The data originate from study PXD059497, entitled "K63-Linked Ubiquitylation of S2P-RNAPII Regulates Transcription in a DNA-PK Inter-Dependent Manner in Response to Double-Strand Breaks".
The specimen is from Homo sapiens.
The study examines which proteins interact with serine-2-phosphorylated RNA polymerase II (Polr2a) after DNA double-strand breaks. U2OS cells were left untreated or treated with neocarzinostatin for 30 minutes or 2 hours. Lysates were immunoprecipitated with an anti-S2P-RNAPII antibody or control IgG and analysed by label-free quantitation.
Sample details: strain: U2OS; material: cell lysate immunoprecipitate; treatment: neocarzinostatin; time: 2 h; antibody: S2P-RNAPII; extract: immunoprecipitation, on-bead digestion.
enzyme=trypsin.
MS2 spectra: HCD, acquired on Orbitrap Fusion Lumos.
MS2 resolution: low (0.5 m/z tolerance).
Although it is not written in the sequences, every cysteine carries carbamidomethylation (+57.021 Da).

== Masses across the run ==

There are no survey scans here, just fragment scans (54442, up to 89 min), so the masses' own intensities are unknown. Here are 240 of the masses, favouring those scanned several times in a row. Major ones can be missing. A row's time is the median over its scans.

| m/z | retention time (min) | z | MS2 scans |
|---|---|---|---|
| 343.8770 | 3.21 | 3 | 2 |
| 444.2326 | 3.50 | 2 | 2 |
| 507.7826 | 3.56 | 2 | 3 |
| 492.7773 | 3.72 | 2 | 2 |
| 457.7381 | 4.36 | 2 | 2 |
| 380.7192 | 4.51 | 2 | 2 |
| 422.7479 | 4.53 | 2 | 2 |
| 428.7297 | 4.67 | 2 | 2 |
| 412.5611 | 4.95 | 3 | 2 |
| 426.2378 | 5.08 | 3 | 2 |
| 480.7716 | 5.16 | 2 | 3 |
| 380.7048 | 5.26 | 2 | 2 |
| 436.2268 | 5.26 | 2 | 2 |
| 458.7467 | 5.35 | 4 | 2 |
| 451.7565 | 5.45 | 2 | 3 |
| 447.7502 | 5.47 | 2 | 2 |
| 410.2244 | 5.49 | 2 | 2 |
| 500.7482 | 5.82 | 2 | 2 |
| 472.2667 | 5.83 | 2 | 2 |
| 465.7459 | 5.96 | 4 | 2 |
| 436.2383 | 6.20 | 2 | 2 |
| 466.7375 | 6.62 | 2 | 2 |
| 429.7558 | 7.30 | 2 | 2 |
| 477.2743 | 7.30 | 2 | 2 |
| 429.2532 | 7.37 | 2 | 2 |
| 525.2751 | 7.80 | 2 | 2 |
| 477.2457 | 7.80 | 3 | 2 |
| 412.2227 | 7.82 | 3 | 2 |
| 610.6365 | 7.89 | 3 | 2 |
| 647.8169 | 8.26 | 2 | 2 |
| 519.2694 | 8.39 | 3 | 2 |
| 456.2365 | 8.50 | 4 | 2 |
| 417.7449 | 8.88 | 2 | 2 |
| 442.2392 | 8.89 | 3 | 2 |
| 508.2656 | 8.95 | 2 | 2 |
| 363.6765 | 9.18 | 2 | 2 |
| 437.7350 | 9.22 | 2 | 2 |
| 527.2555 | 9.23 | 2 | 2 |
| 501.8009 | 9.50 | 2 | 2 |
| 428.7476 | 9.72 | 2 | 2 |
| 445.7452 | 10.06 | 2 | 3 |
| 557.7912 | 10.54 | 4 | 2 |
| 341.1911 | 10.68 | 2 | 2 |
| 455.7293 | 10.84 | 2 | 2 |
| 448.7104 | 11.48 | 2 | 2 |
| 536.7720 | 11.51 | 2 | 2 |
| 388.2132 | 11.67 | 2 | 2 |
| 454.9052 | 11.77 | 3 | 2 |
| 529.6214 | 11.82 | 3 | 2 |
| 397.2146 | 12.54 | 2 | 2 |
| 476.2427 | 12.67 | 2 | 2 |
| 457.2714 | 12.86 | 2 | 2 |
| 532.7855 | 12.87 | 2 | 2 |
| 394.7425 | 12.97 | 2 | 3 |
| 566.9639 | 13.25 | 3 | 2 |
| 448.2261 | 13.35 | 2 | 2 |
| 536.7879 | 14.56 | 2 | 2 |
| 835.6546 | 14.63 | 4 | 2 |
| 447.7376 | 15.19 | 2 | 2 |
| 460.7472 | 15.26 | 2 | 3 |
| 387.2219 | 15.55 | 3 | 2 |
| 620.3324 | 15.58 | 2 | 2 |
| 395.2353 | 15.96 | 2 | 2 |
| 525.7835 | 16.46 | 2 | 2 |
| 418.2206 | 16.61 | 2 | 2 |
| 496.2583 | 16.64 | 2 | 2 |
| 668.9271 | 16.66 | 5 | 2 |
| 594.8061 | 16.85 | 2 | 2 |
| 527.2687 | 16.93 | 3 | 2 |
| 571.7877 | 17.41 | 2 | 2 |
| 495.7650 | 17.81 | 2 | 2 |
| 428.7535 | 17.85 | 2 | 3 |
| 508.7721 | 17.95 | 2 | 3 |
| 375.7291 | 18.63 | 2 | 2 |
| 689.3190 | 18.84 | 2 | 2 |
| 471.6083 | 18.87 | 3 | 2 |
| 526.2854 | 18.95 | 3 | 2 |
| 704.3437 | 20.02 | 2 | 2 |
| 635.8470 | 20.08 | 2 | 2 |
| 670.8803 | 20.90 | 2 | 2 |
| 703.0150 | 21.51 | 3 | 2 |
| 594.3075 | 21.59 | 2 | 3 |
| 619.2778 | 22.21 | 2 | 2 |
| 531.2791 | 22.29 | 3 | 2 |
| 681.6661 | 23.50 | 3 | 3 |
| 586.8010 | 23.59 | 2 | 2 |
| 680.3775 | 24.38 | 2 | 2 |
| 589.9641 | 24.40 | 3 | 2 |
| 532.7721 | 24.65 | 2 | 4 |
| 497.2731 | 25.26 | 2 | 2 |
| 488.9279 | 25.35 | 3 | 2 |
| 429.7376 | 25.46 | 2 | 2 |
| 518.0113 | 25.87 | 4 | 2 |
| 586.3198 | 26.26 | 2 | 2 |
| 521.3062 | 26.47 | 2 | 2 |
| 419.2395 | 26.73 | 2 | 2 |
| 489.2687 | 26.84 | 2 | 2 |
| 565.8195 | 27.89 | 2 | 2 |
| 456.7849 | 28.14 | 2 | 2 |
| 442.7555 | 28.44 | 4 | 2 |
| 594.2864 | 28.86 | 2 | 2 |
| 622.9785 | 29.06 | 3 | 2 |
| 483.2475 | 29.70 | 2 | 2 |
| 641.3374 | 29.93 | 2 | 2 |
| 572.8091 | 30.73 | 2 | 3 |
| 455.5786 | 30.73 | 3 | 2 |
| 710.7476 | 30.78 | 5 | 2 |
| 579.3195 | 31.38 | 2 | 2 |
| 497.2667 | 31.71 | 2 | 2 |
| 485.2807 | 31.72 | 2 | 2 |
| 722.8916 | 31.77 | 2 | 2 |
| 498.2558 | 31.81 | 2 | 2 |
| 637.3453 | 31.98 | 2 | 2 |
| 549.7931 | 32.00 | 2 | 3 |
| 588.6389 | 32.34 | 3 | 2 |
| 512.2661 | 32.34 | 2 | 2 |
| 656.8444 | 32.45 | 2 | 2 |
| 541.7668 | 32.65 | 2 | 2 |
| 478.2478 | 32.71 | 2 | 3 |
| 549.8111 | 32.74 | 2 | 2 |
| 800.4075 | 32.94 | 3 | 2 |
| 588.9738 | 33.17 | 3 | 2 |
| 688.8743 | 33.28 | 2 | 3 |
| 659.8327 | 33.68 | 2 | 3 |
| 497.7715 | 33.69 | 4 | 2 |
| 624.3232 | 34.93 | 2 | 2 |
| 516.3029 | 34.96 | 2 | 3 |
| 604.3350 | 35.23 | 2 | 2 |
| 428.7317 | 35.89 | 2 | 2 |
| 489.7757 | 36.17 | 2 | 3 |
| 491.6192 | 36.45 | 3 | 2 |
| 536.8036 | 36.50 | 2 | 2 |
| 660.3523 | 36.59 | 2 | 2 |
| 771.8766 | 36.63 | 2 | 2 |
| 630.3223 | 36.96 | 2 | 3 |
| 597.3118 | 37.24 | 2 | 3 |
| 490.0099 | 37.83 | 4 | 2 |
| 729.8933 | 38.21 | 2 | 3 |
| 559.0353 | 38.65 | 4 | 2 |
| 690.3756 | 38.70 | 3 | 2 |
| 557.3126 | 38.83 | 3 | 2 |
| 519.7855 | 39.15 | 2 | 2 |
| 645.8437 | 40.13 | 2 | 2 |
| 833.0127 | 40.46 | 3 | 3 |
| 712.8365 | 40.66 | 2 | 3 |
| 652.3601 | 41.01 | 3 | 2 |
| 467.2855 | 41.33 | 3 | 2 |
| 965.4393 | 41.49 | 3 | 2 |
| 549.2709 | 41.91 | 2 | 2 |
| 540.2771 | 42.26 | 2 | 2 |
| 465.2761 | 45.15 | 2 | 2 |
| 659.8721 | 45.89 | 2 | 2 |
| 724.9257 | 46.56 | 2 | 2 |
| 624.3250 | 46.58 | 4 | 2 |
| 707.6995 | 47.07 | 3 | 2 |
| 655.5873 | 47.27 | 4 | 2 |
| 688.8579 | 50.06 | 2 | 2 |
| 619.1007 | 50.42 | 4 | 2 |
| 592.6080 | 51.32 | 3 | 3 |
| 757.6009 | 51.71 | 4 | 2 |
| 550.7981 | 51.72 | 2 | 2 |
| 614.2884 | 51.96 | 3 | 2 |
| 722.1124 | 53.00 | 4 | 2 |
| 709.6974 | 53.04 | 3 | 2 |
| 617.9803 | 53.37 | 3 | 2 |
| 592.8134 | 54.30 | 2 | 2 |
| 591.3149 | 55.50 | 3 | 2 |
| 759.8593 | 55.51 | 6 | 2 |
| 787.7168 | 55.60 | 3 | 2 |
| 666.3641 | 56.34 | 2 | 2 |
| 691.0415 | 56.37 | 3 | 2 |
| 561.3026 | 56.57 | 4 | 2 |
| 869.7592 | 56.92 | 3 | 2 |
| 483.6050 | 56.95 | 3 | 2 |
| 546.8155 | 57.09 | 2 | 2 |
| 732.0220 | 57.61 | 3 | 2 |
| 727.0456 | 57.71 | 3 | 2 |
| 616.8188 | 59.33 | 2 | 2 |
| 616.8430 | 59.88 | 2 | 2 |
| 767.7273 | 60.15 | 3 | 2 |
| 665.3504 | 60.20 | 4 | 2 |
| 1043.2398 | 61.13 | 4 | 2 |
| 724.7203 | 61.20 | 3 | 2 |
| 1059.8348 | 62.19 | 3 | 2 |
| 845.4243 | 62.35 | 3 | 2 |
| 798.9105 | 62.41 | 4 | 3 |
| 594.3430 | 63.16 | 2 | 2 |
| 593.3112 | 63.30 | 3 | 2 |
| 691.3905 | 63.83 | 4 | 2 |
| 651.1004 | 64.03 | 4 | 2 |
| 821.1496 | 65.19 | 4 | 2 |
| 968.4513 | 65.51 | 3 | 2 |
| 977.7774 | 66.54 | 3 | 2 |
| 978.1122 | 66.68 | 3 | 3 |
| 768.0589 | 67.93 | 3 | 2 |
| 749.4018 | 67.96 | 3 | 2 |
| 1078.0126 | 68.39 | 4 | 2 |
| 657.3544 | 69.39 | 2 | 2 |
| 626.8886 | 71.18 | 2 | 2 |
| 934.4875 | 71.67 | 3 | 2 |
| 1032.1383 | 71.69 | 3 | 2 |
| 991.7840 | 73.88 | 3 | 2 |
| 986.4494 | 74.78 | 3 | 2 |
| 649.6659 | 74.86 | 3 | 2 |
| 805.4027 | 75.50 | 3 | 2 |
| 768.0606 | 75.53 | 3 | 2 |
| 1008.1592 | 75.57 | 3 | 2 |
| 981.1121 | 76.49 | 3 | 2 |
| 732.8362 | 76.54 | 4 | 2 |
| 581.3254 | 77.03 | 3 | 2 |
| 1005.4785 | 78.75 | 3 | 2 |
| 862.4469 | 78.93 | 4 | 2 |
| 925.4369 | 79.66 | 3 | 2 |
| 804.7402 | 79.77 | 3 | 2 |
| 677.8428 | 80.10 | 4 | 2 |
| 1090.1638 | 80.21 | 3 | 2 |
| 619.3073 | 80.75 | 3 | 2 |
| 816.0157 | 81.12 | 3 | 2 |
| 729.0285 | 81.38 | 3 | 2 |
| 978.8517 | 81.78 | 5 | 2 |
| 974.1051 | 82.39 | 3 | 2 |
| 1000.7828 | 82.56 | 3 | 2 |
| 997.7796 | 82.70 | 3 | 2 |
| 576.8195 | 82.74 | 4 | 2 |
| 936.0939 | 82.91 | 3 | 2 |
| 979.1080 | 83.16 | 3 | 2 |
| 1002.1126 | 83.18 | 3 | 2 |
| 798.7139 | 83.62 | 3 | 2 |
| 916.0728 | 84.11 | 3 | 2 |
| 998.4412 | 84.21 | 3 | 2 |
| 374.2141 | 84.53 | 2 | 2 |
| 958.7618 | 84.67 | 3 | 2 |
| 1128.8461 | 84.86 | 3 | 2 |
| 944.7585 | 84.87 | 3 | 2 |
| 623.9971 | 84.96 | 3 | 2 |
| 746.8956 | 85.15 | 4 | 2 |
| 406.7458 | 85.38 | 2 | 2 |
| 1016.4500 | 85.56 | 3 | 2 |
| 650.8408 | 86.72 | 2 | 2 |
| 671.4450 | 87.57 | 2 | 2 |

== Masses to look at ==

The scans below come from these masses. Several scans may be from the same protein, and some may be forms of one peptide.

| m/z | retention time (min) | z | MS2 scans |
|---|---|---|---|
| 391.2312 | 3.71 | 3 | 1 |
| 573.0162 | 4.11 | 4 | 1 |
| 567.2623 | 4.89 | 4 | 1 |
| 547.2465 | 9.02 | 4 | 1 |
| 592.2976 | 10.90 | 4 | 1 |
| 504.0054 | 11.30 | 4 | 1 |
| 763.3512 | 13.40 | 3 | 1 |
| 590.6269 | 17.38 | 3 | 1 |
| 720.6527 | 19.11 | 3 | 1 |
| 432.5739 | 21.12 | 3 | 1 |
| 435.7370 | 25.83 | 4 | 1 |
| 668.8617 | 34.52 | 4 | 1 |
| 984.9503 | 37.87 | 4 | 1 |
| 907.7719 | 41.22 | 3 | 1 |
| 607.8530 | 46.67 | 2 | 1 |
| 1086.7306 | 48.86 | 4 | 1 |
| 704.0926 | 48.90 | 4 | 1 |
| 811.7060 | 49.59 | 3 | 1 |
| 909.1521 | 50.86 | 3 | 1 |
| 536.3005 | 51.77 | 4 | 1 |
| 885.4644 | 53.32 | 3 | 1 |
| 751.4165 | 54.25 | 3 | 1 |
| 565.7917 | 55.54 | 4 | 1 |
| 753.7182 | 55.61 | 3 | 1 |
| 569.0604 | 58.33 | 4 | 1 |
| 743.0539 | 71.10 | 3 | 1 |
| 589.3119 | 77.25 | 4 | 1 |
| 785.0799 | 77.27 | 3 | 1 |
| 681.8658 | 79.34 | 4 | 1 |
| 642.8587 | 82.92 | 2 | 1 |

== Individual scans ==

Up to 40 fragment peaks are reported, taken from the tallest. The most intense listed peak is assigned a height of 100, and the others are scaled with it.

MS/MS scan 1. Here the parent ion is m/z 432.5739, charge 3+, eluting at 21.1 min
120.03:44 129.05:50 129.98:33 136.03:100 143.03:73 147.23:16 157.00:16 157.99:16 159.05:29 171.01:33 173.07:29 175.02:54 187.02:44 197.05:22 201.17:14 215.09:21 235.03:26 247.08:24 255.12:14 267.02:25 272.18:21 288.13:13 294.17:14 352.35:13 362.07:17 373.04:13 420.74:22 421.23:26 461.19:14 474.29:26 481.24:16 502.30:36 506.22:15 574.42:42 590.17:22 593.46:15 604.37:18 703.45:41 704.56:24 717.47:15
Best candidate: unidentified

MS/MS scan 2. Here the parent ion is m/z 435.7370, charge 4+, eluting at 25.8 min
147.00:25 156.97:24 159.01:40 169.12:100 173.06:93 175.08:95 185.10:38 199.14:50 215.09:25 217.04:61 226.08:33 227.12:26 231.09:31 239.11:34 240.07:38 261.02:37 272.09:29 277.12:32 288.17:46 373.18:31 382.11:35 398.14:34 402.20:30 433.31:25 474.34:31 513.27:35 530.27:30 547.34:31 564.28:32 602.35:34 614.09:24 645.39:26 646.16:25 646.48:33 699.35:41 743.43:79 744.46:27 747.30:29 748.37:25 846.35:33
Best candidate: IMGVLTHLDSFKHNK
Est. probability: 0.90
Ion assignments: 147.00 y1, 261.02 y2, 398.14 y3, 614.09 y10²⁺, 433.31 b8²⁺, 217.04 a2

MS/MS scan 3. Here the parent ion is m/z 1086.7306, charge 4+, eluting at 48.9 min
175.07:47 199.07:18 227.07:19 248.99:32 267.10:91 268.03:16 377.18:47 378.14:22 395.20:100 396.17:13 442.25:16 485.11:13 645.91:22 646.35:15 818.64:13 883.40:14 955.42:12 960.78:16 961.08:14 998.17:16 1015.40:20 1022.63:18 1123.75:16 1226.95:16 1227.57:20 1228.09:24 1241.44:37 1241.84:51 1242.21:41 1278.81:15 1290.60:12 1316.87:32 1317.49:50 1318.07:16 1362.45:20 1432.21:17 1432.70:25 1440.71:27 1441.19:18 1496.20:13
Best candidate: EHQPEPEEETEQPTLDYNDQIEREDYEDFEYIRR picked at isotope +2
Est. probability: 0.80
Close rivals: EHQPEPEEETEQPTLDYN(deam)DQIEREDYEDFEYIRR picked at isotope +1, probability 0.05; other, probability 0.15
Ion assignments (best match): 175.07 y1, 883.40 y6, 442.25 y6²⁺, 1290.60 y9, 645.91 y9²⁺, 1226.95 y18²⁺, 818.64 y18³⁺, 960.78 y22³⁺, 1241.44 y29³⁺, 1316.87 y31³⁺, 267.10 b2, 395.20 b3, 248.99 b2-H2O, 377.18 b3-H2O, 1317.49 b11-H2O or b22-H2O²⁺, 396.17 b3 M+1

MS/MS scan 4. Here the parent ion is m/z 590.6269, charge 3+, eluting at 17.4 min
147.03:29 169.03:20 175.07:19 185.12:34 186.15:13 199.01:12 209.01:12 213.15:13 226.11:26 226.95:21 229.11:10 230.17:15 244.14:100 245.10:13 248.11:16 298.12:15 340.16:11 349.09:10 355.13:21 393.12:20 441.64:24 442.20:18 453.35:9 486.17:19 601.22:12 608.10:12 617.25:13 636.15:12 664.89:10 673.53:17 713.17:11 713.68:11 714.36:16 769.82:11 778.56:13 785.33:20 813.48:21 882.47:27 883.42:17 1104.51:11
Best candidate: ENNNNNEKVLDLEPK
Est. probability: 0.90
Ion assignments: 147.03 y1, 244.14 y2, 486.17 y4, 601.22 y5, 714.36 y6, 813.48 y7, 355.13 y3-H2O, 340.16 b3-H2O, 226.11 y2-H2O or b2-H2O

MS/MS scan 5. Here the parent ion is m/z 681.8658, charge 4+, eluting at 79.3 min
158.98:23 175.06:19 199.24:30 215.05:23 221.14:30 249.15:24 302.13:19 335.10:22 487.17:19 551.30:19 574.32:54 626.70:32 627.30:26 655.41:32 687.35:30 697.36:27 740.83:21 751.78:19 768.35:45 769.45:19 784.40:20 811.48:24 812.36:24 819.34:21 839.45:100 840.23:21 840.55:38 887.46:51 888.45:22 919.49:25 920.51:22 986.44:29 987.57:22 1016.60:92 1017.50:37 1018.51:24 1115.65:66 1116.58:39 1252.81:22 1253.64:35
Best candidate: LLDRQAAAFTASVQHVEAELSAQIR
Est. probability: 0.99
Ion assignments: 175.06 y1, 487.17 y4, 574.32 y5, 687.35 y6, 887.46 y8, 1016.60 y9, 1115.65 y10, 1252.81 y11, 784.40 y14²⁺, 819.34 y15²⁺, 697.36 b6, 768.35 b7, 839.45 b8, 986.44 b9, 919.49 b17²⁺, 199.24 a2, 811.48 a8, 740.83 y13²⁺ or b21-H2O³⁺, 769.45 b7 M+1, 888.45 y8 M+1, 987.57 b9 M+1, 1017.50 y9 M+1, 1116.58 y10 M+1

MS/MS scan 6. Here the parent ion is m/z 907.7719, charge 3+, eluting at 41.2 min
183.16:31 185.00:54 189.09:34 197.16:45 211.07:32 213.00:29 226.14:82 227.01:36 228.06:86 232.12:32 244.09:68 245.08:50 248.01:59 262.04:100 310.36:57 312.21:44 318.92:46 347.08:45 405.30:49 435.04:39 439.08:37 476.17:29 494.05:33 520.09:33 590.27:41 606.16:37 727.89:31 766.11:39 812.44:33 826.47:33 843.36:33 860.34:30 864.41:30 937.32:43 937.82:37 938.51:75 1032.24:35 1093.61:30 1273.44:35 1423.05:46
Best candidate: STPLTHDGQPKEMPQAPVLISCADQ picked at isotope +1
Est. probability: 0.80
Close rivals: other, probability 0.20
Ion assignments: 262.04 y2, 189.09 b2, 405.30 b8²⁺, 860.34 b16²⁺, 606.16 b17³⁺, 476.17 y4-NH3

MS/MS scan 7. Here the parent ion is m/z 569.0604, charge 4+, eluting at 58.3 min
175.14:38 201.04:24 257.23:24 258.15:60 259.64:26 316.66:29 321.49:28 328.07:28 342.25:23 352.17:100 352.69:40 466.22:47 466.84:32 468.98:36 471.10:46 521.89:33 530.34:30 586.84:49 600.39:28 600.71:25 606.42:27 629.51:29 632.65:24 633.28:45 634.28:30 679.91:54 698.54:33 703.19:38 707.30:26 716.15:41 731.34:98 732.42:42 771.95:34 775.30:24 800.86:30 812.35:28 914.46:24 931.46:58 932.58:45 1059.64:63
Best candidate: MVRMNVLADALKSINNAEKR
Est. probability: 0.99
Ion assignments: 175.14 y1, 931.46 y8, 466.22 y8²⁺, 1059.64 y9, 530.34 y9²⁺, 586.84 y10²⁺, 679.91 y12²⁺, 259.64 b4²⁺, 316.66 b5²⁺, 914.46 y8-NH3, 812.35 y15-H2O²⁺, 731.34 y6 or b6, 771.95 y14²⁺ or b14²⁺

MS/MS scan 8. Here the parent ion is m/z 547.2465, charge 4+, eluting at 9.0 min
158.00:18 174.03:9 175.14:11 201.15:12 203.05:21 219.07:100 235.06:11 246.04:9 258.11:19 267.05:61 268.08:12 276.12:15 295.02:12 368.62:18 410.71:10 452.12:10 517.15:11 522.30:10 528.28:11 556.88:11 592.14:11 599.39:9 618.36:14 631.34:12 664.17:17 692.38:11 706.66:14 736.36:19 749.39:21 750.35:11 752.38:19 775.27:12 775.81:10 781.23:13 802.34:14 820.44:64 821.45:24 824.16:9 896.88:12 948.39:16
Best candidate: YMVENHGEDYKAMARDEK
Est. probability: 0.99
Ion assignments: 276.12 y2, 618.36 y5, 749.39 y6, 820.44 y7, 410.71 y7²⁺, 948.39 y8, 775.27 y13²⁺, 896.88 y15²⁺, 295.02 b2, 258.11 y2-H2O, 802.34 y7-H2O, 267.05 a2, 750.35 y6 M+1, 821.45 y7 M+1

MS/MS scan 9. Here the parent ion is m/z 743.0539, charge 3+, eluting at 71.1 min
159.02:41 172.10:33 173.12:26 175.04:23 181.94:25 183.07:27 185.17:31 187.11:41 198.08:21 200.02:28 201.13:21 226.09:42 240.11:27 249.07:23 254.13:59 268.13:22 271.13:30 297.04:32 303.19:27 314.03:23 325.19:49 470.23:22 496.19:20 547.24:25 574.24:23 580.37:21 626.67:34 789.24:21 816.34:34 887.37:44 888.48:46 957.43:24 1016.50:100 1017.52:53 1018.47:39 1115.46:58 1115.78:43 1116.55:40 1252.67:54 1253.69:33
Against scan 5, this peptide measures about 497.29 Da lighter. The peaks in common include that scan's y1, y5, y8, y9, y10 and y11. Moved by the same mass: that scan's b6 to 200.02 (b2 here), b7 to 271.13 (b3 here).
Best candidate: QAAAFTASVQHVEAELSAQIR
Est. probability: 0.90
Ion assignments: 175.04 y1, 574.24 y5, 816.34 y7, 887.37 y8, 1016.50 y9, 1115.46 y10, 1252.67 y11, 626.67 y11²⁺, 580.37 y16³⁺, 200.02 b2, 271.13 b3, 470.23 y4-NH3, 181.94 b2-H2O, 183.07 b2-NH3, 957.43 b10-H2O, 172.10 a2, 314.03 a4, 1017.52 y9 M+1, 1253.69 y11 M+1

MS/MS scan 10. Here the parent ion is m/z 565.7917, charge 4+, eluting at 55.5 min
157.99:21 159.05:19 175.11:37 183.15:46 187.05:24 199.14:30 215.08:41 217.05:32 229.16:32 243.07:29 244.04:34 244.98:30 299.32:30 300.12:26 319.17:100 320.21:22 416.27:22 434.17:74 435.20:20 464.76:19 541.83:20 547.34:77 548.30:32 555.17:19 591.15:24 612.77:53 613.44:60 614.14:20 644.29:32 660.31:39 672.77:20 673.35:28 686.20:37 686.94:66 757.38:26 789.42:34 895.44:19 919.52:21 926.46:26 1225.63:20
Best candidate: KGLPPSHTQYDFVELLDGSR picked at isotope +1
Est. probability: 0.99
Ion assignments: 175.11 y1, 319.17 y3, 434.17 y4, 547.34 y5, 660.31 y6, 789.42 y7, 299.32 b3, 612.77 b11²⁺, 686.20 b12²⁺, 416.27 y4-H2O, 157.99 y1-NH3 or a2, 435.20 y4 M+1, 548.30 y5 M+1

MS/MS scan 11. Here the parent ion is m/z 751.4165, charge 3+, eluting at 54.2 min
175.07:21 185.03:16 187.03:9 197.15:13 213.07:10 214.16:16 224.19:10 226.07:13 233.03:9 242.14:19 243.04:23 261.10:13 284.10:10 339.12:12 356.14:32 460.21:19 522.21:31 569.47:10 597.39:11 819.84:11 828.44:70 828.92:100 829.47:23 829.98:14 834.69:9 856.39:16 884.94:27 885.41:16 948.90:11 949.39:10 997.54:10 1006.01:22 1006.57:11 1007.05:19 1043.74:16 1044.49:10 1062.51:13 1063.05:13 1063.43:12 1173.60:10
Best candidate: KLNQLPSVTLDAVLQGDRER
Est. probability: 0.90
Ion assignments: 175.07 y1, 460.21 y3, 522.21 y9²⁺, 828.92 y15²⁺, 884.94 y16²⁺, 948.90 y17²⁺, 1006.01 y18²⁺, 1062.51 y19²⁺, 242.14 b2, 356.14 b3, 597.39 b5, 856.39 y7-NH3, 224.19 b2-H2O, 339.12 b3-NH3, 214.16 a2

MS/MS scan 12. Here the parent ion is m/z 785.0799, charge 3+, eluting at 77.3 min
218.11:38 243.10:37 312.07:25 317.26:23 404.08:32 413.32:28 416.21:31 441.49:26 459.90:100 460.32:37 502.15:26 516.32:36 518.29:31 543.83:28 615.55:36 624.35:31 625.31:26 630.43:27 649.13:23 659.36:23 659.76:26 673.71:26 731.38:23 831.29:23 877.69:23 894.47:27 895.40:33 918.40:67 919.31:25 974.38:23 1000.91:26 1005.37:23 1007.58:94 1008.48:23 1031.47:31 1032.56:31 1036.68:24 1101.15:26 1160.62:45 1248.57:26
Best candidate: KRQSSESDIESVIYTIEAVAK
Est. probability: 0.99
Ion assignments: 218.11 y2, 317.26 y3, 630.43 y6, 731.38 y7, 894.47 y8, 1007.58 y9, 413.32 b3, 918.40 b8, 459.90 b8²⁺, 1031.47 b9, 516.32 b9²⁺, 1160.62 b10, 624.35 b11²⁺, 673.71 b12²⁺ or b18-H2O³⁺, 919.31 b8 M+1, 1008.48 y9 M+1

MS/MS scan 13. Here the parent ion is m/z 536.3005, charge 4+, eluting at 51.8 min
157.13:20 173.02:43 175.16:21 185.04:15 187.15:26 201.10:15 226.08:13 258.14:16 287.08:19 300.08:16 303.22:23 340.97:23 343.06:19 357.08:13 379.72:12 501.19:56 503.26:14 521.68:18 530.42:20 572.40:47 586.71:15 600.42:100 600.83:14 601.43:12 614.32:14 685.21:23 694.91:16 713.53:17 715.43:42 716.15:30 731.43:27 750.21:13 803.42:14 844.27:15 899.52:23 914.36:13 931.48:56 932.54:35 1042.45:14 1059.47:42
Relative to scan 7, this peptide measures about 131.04 Da lighter. The peaks in common include that scan's y1, y8, y9 and y9²⁺.
Best candidate: VRMNVLADALKSINNAEKR
Est. probability: 0.99
Ion assignments: 175.16 y1, 303.22 y2, 503.26 y4, 731.43 y6, 844.27 y7, 931.48 y8, 1059.47 y9, 530.42 y9²⁺, 715.43 y13²⁺, 501.19 b4, 600.42 b5, 713.53 b6, 899.52 b8, 157.13 y1-H2O, 572.40 a5, 932.54 y8 M+1

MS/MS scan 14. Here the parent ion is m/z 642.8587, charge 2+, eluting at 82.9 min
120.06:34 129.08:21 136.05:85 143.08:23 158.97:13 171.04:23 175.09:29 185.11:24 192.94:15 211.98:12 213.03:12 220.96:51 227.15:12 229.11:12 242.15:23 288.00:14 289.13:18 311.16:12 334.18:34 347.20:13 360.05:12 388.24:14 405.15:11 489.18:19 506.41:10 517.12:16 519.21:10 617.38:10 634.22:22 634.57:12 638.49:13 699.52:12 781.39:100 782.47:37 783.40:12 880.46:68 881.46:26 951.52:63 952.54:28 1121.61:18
Best candidate: YGLAVFQAFLR
Est. probability: 0.99
Ion assignments: 175.09 y1, 506.41 y4, 781.39 y6, 880.46 y7, 951.52 y8, 1121.61 y10, 220.96 b2, 334.18 b3, 405.15 b4, 489.18 y4-NH3, 617.38 y5-NH3, 192.94 a2, 120.06 immonium F, 782.47 y6 M+1, 881.46 y7 M+1, 952.54 y8 M+1

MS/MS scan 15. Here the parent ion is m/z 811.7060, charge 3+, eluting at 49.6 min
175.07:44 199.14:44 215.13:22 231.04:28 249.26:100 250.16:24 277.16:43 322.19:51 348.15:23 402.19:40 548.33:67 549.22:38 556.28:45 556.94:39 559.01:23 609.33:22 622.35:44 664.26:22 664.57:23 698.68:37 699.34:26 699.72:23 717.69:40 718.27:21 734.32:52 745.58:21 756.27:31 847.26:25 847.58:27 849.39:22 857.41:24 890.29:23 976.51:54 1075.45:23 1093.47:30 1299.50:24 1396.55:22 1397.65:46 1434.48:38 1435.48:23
Best candidate: IYAMEISDNPGEHELGEPEFR
Est. probability: 0.99
Ion assignments: 175.07 y1, 322.19 y2, 548.33 y4, 734.32 y6, 847.58 y7, 976.51 y8, 1299.50 y11, 1396.55 y12, 698.68 y12²⁺, 756.27 y13²⁺, 609.33 y16³⁺, 277.16 b2, 348.15 b3, 559.01 b10-H2O²⁺, 249.26 a2

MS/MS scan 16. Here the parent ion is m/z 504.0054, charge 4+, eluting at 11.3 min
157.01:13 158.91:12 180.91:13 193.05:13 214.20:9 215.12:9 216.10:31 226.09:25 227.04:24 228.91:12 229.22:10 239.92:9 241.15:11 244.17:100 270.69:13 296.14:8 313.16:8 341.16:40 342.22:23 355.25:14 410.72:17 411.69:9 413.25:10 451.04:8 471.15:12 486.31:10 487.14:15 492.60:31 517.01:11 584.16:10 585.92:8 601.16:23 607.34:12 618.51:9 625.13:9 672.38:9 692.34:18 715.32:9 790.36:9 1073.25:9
Best candidate: SRENNNNNEKVLDLEPK
Est. probability: 0.90
Ion assignments: 486.31 y4, 471.15 y8²⁺, 487.14 b4, 715.32 b6, 216.10 a2, 226.09 b2-H2O or y2-H2O, 244.17 y2 or b2, 355.25 y3-H2O or b3-H2O, 601.16 b5 or y5

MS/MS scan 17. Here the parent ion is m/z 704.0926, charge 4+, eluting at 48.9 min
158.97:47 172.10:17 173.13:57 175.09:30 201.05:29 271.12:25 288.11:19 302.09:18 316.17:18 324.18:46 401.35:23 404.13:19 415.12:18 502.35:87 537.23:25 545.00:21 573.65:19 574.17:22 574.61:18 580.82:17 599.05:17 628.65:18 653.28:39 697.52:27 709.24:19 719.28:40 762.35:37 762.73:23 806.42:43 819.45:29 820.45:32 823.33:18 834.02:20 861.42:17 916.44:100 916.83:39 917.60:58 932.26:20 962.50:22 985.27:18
Best candidate: WHSDRATYEKECGNYPGFLTILR
Est. probability: 0.90
Ion assignments: 175.09 y1, 288.11 y2, 401.35 y3, 502.35 y4, 762.35 y6, 819.45 y7, 916.44 y8, 324.18 b2, 271.12 y2-NH3, 158.97 immonium W

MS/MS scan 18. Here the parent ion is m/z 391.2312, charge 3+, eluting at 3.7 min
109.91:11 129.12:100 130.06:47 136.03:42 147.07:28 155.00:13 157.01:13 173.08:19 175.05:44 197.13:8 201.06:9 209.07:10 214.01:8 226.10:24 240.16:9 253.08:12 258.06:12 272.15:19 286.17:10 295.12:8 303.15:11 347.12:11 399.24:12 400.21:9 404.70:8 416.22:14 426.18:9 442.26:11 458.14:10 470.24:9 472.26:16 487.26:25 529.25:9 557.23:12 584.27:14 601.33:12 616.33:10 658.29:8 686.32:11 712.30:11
Best candidate: IREANKLAEK
Est. probability: 0.90
Close rivals: KAASGEGKPKAK, probability 0.05
Ion assignments (best match): 147.07 y1, 347.12 y3, 295.12 y5²⁺, 136.03 b2²⁺, 399.24 b3, 470.24 b4, 584.27 b5, 712.30 b6, 129.12 y1-H2O, 442.26 y4-H2O or a4

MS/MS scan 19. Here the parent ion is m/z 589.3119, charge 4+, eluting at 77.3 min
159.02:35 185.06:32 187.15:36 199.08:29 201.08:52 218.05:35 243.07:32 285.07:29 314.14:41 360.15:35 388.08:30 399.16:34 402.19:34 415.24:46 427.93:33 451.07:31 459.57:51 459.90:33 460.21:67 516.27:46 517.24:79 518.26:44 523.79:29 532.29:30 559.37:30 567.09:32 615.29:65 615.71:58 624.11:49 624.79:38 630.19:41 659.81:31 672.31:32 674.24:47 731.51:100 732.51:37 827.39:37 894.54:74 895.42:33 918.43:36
Best candidate: KRQSSESDIESVIYTIEAVAK picked at isotope +1
Est. probability: 0.99
Ion assignments: 218.05 y2, 388.08 y4, 517.24 y5, 630.19 y6, 731.51 y7, 894.54 y8, 285.07 b2, 402.19 b7²⁺, 918.43 b8, 459.90 b8²⁺, 516.27 b9²⁺, 624.79 b11²⁺, 674.24 b12²⁺, 732.51 y7 M+1, 895.42 y8 M+1

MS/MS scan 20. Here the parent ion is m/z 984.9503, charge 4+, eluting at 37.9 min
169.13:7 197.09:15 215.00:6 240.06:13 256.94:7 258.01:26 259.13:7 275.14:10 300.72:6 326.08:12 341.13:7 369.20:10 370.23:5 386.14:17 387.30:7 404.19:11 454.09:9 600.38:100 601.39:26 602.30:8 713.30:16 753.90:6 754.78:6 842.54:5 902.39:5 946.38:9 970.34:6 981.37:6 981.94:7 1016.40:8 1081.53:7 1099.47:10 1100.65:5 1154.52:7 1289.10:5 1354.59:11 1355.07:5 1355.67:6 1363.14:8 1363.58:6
Best candidate: LKN(deam)GFPHPEPDCNPSEAASEESNSEIEQEIPVEQK
Est. probability: 0.60
Close rivals: LKNGFPHPEPDCN(deam)PSEAASEESNSEIEQEIPVEQK, probability 0.10; LKNGFPHPEPDCNPSEAASEESNSEIEQEIPVEQK picked at isotope +1, probability 0.05; other, probability 0.25
Ion assignments (best match): 275.14 y2, 404.19 y3, 600.38 y5, 300.72 y5²⁺, 713.30 y6, 842.54 y7, 970.34 y8, 1099.47 y9, 946.38 b17²⁺, 981.94 b18²⁺, 1154.52 b21²⁺, 1363.14 b25²⁺, 258.01 y2-NH3, 1016.40 b19-H2O²⁺, 386.14 y3-H2O or a4, 601.39 y5 M+1, 1100.65 y9 M+1

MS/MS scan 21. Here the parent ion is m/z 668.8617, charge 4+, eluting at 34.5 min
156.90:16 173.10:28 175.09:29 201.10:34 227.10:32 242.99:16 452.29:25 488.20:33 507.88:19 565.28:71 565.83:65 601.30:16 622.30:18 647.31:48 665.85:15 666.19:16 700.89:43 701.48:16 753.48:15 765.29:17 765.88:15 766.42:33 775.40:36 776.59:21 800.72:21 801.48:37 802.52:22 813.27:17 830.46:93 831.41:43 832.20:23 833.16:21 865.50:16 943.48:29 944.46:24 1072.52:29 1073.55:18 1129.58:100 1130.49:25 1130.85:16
Best candidate: KPYVLNDLEAEASLPEKKGNTLSR
Est. probability: 0.99
Ion assignments: 175.09 y1, 647.31 y6, 775.40 y7, 452.29 y8²⁺, 1129.58 y10, 565.28 y10²⁺, 622.30 y11²⁺, 665.85 y12²⁺, 700.89 y13²⁺, 765.29 y14²⁺, 800.72 y15²⁺, 865.50 y16²⁺, 488.20 b4, 601.30 b5, 830.46 b7, 943.48 b8, 1072.52 b9, 776.59 y7 M+1, 831.41 b7 M+1, 1073.55 b9 M+1, 1130.49 y10 M+1

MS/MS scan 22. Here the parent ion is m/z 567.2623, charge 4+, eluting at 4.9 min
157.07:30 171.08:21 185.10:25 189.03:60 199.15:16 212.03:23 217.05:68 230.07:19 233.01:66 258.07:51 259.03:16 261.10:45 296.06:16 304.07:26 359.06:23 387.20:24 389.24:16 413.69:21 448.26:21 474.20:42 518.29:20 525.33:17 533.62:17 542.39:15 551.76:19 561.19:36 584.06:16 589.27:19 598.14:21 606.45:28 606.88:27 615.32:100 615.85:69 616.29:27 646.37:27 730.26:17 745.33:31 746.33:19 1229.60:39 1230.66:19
Best candidate: SESPCESPYPNEKDKEKNK
Est. probability: 0.99
Ion assignments: 261.10 y2, 389.24 y3, 518.29 y4, 646.37 y5, 1229.60 y10, 615.32 y10²⁺, 745.33 y12²⁺, 217.05 b2, 304.07 b3, 561.19 b5, 606.45 y10-H2O²⁺, 189.03 a2, 1230.66 y10 M+1

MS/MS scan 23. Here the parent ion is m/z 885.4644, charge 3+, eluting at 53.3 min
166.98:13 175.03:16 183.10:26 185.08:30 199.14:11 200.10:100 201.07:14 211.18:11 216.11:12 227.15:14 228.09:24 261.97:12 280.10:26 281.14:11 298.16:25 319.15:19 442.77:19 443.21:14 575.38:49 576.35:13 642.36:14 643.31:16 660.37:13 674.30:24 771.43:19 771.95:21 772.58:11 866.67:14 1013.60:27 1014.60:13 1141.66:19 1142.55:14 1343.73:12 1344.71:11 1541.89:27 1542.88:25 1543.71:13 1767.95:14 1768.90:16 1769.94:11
Best candidate: NIPSIFNTPEPTTTQEPLVGSQKR
Est. probability: 0.90
Ion assignments: 175.03 y1, 216.11 y3²⁺, 575.38 y5, 674.30 y6, 1013.60 y9, 1141.66 y10, 1343.73 y12, 1541.89 y14, 771.43 y14²⁺, 1767.95 y16, 228.09 b2, 211.18 b2-NH3, 200.10 a2, 442.77 y8²⁺ or y12-H2O³⁺, 576.35 y5 M+1, 1014.60 y9 M+1, 1142.55 y10 M+1, 1344.71 y12 M+1, 1542.88 y14 M+1, 1768.90 y16 M+1

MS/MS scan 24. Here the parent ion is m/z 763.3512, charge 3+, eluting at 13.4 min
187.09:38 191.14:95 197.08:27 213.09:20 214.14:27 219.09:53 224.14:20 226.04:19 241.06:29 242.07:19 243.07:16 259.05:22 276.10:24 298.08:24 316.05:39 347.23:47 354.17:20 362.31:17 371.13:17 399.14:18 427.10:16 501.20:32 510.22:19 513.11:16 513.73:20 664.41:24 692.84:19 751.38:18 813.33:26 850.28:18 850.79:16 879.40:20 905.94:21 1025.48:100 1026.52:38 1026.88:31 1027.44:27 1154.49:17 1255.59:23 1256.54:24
Best candidate: AFQLEEGEETEPDCKYSKK
Est. probability: 0.99
Ion assignments: 362.31 y3, 813.33 y6, 1025.48 y8, 513.73 y8²⁺, 1154.49 y9, 1255.59 y10, 692.84 y11²⁺, 850.28 y14²⁺, 219.09 b2, 347.23 b3, 905.94 y15-H2O²⁺, 191.14 a2, 1026.52 y8 M+1

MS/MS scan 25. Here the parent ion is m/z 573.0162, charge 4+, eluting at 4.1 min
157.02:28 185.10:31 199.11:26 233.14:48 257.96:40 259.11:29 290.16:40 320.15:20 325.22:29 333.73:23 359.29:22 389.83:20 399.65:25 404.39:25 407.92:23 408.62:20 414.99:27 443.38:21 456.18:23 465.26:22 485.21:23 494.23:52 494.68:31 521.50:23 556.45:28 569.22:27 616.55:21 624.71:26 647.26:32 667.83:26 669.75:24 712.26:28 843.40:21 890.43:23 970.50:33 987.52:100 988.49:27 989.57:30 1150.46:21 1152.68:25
Best candidate: HKSESPCESPYPNEKDKEK
Est. probability: 0.99
Ion assignments: 404.39 y3, 647.26 y5, 890.43 y7, 987.52 y8, 494.23 y8²⁺, 1150.46 y9, 624.71 y10²⁺, 667.83 y11²⁺, 569.22 b5, 333.73 b6²⁺, 970.50 y8-NH3, 465.26 b4-NH3, 325.22 a3, 988.49 y8 M+1

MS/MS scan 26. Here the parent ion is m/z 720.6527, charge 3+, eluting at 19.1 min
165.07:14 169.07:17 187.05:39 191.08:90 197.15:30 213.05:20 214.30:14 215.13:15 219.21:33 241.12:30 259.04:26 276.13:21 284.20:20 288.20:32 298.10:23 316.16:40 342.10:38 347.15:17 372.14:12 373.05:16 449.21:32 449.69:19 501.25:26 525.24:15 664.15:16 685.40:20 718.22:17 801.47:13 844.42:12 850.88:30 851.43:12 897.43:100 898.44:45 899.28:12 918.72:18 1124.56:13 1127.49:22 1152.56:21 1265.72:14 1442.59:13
Relative to scan 24, the neutral mass is about 128.10 Da lighter. Recurring here: that scan's b2 and b3. Shifted by that mass, divided by the ion's charge: scan 24's y6 to 685.40 (y5 here), y8 to 897.43 (y7 here), y8²⁺ to 449.21 (y7²⁺ here), y10 to 1127.49 (y9 here).
Best candidate: AFQLEEGEETEPDCKYSK
Est. probability: 0.90
Ion assignments: 525.24 y4, 685.40 y5, 897.43 y7, 449.21 y7²⁺, 1127.49 y9, 1442.59 y12, 850.88 y14²⁺, 219.21 b2, 347.15 b3, 718.22 b6, 191.08 a2, 898.44 y7 M+1

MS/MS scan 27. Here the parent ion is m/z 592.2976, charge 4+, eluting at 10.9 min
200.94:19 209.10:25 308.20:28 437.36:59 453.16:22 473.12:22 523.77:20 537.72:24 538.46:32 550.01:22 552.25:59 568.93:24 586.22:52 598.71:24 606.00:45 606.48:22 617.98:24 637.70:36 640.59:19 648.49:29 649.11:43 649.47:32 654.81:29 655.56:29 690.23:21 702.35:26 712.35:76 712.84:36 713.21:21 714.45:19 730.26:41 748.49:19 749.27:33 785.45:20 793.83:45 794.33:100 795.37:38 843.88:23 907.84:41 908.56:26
Best candidate: VAHEDPMYDIIRDNKRHEK
Est. probability: 0.99
Ion assignments: 598.71 y9²⁺, 654.81 y10²⁺, 712.35 y11²⁺, 794.33 y12²⁺, 907.84 y14²⁺, 606.00 y14³⁺, 308.20 b3, 552.25 b5, 649.47 b6, 586.22 b10²⁺, 437.36 b4 or y10³⁺

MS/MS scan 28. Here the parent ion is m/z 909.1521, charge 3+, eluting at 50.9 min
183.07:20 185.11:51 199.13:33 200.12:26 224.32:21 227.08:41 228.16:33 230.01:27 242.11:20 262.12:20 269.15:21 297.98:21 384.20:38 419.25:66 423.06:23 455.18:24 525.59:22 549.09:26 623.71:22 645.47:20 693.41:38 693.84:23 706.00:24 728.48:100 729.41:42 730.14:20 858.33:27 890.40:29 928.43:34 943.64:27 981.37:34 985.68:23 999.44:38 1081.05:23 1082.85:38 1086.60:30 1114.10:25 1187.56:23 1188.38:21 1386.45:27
Best candidate: VKNIPSIFNTPEPTTTQEPLVGSQK
Est. probability: 0.90
Ion assignments: 419.25 y4, 728.48 y7, 1086.60 y10, 1187.56 y11, 693.41 y13²⁺, 455.18 b4, 999.44 b18²⁺, 985.68 y9 or a9, 729.41 y7 M+1, 1188.38 y11 M+1

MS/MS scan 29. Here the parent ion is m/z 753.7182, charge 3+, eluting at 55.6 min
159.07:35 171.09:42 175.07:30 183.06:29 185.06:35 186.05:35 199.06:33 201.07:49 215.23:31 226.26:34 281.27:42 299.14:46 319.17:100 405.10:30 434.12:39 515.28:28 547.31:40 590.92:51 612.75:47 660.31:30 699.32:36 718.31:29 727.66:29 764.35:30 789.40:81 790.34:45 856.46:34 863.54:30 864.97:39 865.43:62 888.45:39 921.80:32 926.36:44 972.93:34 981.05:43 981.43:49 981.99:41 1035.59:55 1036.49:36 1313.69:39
Best candidate: KGLPPSHTQYDFVELLDGSR
Est. probability: 0.99
Ion assignments: 175.07 y1, 319.17 y3, 434.12 y4, 547.31 y5, 660.31 y6, 789.40 y7, 888.45 y8, 1035.59 y9, 1313.69 y11, 981.43 y17²⁺, 299.14 b3, 612.75 b11²⁺, 727.66 b13-NH3²⁺, 790.34 y7 M+1, 1036.49 y9 M+1

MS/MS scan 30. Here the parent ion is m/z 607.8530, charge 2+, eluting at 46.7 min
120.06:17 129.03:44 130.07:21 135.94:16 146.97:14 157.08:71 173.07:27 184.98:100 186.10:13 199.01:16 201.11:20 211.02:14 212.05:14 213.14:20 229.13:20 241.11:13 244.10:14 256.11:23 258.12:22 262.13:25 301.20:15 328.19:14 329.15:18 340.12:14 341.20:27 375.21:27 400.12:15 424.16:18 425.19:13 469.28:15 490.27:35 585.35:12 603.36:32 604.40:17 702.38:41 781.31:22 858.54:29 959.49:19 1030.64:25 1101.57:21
Best candidate: IAATGVVLDLDK
Est. probability: 0.99
Ion assignments: 146.97 y1, 262.13 y2, 375.21 y3, 490.27 y4, 603.36 y5, 702.38 y6, 858.54 y8, 959.49 y9, 1030.64 y10, 1101.57 y11, 184.98 b2, 256.11 b3, 129.03 y1-H2O, 244.10 y2-H2O, 585.35 y5-H2O, 157.08 a2, 329.15 a4, 604.40 y5 M+1

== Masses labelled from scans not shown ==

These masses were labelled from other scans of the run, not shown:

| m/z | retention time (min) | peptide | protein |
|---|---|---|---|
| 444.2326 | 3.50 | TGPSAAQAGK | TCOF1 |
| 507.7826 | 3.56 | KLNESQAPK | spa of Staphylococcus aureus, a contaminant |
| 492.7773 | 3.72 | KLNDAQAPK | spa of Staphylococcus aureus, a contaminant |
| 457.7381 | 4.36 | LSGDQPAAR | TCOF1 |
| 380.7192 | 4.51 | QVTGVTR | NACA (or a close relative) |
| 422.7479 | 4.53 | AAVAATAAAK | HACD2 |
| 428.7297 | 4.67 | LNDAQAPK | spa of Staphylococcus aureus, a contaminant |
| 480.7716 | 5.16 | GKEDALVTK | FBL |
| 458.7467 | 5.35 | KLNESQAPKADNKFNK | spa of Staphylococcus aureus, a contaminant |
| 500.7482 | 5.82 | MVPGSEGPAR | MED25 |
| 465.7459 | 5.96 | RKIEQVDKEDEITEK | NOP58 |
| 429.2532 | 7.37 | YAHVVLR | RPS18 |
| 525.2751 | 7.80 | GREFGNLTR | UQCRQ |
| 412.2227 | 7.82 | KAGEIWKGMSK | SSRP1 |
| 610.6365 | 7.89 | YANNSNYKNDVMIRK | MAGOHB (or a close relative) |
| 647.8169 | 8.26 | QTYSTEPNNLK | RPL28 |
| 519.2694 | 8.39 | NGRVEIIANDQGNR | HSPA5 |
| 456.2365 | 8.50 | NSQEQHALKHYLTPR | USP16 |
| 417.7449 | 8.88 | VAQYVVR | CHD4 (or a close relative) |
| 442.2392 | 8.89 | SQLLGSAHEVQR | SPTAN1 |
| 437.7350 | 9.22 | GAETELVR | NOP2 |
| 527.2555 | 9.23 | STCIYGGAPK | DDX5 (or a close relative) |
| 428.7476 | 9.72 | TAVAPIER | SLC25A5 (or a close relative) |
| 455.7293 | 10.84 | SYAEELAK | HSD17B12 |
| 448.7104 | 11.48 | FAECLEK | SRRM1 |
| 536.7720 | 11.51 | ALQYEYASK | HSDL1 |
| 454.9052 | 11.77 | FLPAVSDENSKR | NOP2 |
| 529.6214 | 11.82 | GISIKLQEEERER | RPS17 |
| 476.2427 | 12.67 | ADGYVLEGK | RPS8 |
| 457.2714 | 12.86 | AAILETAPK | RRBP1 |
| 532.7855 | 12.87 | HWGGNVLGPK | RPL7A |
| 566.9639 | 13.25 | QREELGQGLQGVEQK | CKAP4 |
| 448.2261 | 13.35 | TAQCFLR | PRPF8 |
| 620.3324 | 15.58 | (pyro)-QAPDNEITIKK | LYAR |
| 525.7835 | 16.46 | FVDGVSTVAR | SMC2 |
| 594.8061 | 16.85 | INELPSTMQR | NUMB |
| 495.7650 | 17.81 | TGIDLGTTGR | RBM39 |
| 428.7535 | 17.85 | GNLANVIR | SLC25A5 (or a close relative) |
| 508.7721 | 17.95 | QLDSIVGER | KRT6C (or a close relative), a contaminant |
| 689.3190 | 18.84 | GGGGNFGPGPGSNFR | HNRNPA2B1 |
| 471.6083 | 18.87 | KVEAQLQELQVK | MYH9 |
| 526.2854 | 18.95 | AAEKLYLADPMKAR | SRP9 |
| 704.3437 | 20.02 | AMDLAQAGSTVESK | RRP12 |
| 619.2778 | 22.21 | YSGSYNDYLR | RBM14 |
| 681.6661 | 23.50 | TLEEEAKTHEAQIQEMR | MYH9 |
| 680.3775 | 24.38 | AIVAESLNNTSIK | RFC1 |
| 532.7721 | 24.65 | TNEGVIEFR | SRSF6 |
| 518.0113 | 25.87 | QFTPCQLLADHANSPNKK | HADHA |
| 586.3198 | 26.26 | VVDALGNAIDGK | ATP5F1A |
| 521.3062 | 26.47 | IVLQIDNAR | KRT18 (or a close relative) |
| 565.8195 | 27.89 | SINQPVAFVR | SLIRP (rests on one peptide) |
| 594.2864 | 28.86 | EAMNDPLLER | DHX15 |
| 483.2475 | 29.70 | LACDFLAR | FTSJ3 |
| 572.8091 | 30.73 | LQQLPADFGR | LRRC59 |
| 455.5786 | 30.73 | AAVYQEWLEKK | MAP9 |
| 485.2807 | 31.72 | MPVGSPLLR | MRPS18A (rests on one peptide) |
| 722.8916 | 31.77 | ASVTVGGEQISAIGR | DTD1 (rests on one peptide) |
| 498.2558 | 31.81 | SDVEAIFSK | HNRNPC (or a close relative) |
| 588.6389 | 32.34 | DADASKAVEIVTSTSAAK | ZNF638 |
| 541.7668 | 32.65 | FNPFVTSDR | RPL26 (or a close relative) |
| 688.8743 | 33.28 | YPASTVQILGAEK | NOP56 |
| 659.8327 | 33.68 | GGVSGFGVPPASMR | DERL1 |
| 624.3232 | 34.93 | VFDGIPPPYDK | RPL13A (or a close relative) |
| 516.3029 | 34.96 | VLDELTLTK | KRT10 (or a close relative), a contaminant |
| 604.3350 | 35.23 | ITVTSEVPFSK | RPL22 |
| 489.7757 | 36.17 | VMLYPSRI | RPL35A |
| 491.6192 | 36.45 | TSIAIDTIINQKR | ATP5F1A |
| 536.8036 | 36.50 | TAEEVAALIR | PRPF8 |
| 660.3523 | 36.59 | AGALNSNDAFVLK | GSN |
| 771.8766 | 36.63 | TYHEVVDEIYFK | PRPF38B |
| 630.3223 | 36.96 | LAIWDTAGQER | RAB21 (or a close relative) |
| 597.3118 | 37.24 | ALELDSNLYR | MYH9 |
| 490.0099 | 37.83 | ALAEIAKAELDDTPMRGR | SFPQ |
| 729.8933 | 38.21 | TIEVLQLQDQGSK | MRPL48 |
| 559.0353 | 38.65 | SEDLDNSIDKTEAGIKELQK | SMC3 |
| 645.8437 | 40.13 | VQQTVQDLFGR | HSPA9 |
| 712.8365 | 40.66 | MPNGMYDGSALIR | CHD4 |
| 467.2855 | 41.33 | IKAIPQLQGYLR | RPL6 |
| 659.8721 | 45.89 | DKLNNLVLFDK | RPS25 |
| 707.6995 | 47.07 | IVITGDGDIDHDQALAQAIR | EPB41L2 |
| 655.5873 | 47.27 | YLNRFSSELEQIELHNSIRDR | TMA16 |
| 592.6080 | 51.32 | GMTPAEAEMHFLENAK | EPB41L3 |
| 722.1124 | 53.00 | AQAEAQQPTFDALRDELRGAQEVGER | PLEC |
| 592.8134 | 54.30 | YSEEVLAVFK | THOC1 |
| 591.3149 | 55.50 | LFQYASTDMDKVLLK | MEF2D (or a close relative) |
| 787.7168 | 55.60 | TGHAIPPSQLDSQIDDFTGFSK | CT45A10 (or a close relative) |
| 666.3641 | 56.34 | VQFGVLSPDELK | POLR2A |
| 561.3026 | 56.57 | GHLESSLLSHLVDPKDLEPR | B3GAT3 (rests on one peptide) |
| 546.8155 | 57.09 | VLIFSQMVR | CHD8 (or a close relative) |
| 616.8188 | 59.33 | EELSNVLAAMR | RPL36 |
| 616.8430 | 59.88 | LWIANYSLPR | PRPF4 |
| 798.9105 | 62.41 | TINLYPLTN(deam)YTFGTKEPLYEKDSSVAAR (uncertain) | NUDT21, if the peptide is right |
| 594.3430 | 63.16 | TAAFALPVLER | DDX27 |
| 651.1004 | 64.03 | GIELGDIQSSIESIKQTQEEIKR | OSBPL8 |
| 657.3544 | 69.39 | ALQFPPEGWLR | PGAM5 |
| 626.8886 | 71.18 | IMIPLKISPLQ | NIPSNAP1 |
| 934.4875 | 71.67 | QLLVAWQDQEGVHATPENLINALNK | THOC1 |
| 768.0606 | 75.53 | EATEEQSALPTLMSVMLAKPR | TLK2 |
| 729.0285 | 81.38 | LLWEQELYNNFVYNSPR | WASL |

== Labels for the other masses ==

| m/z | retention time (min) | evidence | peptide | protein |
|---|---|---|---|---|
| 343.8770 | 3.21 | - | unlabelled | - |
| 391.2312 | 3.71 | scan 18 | IREANKLAEK | - |
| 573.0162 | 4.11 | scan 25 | HKSESPCESPYPNEKDKEK | THOC2 |
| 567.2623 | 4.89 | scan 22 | SESPCESPYPNEKDKEKNK | THOC2 |
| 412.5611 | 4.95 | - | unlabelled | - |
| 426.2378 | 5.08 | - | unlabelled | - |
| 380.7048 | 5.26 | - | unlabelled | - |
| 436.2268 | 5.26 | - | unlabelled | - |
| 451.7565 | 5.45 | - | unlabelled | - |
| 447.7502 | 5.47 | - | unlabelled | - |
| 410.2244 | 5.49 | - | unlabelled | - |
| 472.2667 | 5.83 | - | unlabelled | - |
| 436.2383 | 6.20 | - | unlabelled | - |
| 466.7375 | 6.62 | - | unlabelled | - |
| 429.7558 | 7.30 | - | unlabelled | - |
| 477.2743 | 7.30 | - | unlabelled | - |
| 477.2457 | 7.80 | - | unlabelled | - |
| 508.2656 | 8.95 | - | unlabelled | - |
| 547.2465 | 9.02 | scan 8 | YMVENHGEDYKAMARDEK | NOP16 |
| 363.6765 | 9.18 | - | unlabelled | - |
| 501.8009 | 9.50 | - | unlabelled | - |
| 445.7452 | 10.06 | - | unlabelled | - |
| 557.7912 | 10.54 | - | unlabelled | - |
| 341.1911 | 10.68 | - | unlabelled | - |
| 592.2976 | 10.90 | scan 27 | VAHEDPMYDIIRDNKRHEK | RP9 |
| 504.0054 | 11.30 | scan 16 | SRENNNNNEKVLDLEPK | COIL |
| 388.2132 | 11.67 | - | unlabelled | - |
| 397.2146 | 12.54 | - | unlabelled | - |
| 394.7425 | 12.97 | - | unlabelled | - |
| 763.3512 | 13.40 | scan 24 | AFQLEEGEETEPDCKYSKK | COIL |
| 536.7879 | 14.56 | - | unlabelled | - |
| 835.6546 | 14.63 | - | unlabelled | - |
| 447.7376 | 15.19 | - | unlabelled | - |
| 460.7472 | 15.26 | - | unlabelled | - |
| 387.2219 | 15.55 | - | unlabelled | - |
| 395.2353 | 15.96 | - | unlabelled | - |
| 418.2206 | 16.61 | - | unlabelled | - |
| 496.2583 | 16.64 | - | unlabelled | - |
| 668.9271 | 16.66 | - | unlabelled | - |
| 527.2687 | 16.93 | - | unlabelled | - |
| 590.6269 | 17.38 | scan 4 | ENNNNNEKVLDLEPK | COIL |
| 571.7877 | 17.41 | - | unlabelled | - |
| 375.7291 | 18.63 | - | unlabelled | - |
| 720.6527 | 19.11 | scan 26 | AFQLEEGEETEPDCKYSK | COIL |
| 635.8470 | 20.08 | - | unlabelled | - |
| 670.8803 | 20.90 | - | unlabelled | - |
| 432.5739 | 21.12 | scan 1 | unlabelled | - |
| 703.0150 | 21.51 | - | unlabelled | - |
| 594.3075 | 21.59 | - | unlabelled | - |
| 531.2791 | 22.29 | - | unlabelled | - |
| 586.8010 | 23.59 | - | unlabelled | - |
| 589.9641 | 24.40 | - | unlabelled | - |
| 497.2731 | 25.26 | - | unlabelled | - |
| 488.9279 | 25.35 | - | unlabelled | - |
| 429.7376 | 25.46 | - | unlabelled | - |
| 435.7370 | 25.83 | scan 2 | IMGVLTHLDSFKHNK | BMS1 |
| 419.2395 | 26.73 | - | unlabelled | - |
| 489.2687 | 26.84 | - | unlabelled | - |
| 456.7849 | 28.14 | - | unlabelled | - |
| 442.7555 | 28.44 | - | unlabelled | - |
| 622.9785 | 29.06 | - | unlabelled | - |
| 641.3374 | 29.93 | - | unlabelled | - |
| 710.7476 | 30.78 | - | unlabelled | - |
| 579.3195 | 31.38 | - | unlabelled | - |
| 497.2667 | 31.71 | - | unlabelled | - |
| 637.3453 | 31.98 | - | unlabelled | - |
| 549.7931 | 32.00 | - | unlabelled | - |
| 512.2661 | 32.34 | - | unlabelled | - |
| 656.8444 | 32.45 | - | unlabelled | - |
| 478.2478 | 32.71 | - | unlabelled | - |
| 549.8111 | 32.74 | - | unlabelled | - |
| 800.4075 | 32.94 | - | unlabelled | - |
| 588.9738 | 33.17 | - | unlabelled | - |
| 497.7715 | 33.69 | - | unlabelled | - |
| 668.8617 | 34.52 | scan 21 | KPYVLNDLEAEASLPEKKGNTLSR | NOP16 |
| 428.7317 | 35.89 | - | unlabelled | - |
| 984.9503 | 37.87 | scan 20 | LKN(deam)GFPHPEPDCNPSEAASEESNSEIEQEIPVEQK (uncertain) | DDX21, if the peptide is right |
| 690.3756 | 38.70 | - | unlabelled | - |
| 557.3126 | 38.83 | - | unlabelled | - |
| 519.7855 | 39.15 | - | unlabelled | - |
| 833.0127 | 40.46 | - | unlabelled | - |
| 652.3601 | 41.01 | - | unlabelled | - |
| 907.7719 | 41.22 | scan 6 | STPLTHDGQPKEMPQAPVLISCADQ picked at isotope +1 (uncertain) | BBX, if the peptide is right |
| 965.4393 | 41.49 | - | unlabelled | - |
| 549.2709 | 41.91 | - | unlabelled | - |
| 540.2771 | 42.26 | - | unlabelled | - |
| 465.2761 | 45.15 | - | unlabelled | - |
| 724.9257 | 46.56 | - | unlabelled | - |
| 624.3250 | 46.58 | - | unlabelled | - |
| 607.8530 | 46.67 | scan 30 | IAATGVVLDLDK | BMS1 |
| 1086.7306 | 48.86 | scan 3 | EHQPEPEEETEQPTLDYNDQIEREDYEDFEYIRR picked at isotope +2 (uncertain) | AEBP1 |
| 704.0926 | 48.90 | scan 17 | WHSDRATYEKECGNYPGFLTILR | THOC2 |
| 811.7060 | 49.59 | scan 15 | IYAMEISDNPGEHELGEPEFR | AEBP1 |
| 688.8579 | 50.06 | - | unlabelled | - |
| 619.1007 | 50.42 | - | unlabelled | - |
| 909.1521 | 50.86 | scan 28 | VKNIPSIFNTPEPTTTQEPLVGSQK | BBX |
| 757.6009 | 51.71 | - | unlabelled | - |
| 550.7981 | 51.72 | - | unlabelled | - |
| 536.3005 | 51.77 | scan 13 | VRMNVLADALKSINNAEKR | RPS15A |
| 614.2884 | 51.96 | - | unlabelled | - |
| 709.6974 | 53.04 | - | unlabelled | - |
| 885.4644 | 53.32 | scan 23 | NIPSIFNTPEPTTTQEPLVGSQKR | BBX |
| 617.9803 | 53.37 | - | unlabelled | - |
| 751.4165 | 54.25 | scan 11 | KLNQLPSVTLDAVLQGDRER | NSD1 |
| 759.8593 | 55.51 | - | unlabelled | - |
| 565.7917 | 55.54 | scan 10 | KGLPPSHTQYDFVELLDGSR picked at isotope +1 | TENM3 |
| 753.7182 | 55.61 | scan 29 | KGLPPSHTQYDFVELLDGSR | TENM3 |
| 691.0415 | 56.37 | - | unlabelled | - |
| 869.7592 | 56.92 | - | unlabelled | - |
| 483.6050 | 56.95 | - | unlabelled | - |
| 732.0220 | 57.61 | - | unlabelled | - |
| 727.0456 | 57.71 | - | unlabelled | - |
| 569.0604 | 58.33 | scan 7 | MVRMNVLADALKSINNAEKR | RPS15A |
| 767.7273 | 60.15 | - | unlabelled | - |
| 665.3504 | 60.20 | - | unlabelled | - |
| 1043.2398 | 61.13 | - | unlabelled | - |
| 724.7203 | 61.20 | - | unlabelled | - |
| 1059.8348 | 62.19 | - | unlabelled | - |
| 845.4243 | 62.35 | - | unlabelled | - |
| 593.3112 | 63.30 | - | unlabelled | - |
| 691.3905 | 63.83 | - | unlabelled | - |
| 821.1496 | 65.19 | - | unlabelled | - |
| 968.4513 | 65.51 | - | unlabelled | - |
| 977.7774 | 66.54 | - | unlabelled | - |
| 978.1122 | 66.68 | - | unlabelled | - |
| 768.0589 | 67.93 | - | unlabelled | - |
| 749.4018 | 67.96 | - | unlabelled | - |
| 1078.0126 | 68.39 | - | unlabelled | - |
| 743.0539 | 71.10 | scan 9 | QAAAFTASVQHVEAELSAQIR | MED11 |
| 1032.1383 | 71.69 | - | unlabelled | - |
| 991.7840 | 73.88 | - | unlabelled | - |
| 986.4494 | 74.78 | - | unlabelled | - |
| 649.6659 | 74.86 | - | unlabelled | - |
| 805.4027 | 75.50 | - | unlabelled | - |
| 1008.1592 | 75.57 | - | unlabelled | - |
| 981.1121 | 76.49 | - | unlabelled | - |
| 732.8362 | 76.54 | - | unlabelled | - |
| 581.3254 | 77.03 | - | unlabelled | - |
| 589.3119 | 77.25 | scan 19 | KRQSSESDIESVIYTIEAVAK picked at isotope +1 | BBX |
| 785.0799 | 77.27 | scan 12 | KRQSSESDIESVIYTIEAVAK | BBX |
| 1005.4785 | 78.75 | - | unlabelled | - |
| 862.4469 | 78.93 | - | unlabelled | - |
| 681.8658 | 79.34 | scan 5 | LLDRQAAAFTASVQHVEAELSAQIR | MED11 |
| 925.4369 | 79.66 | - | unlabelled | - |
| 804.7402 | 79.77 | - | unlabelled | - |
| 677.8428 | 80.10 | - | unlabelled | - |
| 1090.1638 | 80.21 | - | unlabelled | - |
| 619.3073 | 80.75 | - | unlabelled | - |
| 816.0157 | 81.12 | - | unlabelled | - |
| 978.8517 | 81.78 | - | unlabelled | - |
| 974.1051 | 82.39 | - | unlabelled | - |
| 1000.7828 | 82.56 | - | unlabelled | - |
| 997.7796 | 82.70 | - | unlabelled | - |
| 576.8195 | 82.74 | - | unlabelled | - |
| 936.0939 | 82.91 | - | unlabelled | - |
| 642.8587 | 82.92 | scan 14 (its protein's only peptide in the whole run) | YGLAVFQAFLR | RGS3 (rests on one peptide) |
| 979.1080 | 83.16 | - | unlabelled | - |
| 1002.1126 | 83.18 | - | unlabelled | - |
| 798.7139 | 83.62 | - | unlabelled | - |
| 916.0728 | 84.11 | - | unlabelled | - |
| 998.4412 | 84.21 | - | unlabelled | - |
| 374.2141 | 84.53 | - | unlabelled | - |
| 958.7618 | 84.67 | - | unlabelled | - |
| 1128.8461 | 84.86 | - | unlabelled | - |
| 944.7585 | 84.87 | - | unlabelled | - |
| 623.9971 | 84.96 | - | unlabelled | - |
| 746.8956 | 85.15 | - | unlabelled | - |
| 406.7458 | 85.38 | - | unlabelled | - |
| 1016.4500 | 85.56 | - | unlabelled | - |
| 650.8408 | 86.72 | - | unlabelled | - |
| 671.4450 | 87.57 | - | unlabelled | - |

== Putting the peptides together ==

- Scans 2 and 30: 2 peptides of Ribosome biogenesis protein BMS1 homolog (BMS1, Q14692). These scans cover residues 179-193 and 1008-1019 of its 1282 residues.
- Scans 3 and 15: 2 peptides of Adipocyte enhancer-binding protein 1 (AEBP1, Q8IUX7). These scans cover residues 219-252 and 599-619 of its 1158 residues.
- Scans 4, 16, 24 and 26: 4 peptides of Coilin (COIL, P38432). These scans cover residues 113-131 and 135-151 of its 576 residues.
- Scans 5 and 9: 2 peptides of Mediator of RNA polymerase II transcription subunit 11 (MED11, Q9P086). These scans cover residues 44-68 of its 117 residues.
- Scans 7 and 13: 2 peptides of Small ribosomal subunit protein uS8 (RPS15A, P62244). These scans cover residues 1-20 of its 130 residues.
- Scans 8 and 21: 2 peptides of Nucleolar protein 16 (NOP16, Q9Y3C1). These scans cover residues 90-113 and 121-138 of its 178 residues.
- Scans 12, 19, 23 and 28: 3 peptides of HMG box transcription factor BBX (BBX, Q8WY36). These scans cover residues 475-495 and 800-825 of its 941 residues. Scan 6 may belong here too.
- Scans 17, 22 and 25: 3 peptides of THO complex subunit 2 (THOC2, Q8NI27). These scans cover residues 1053-1075 and 1512-1532 of its 1593 residues.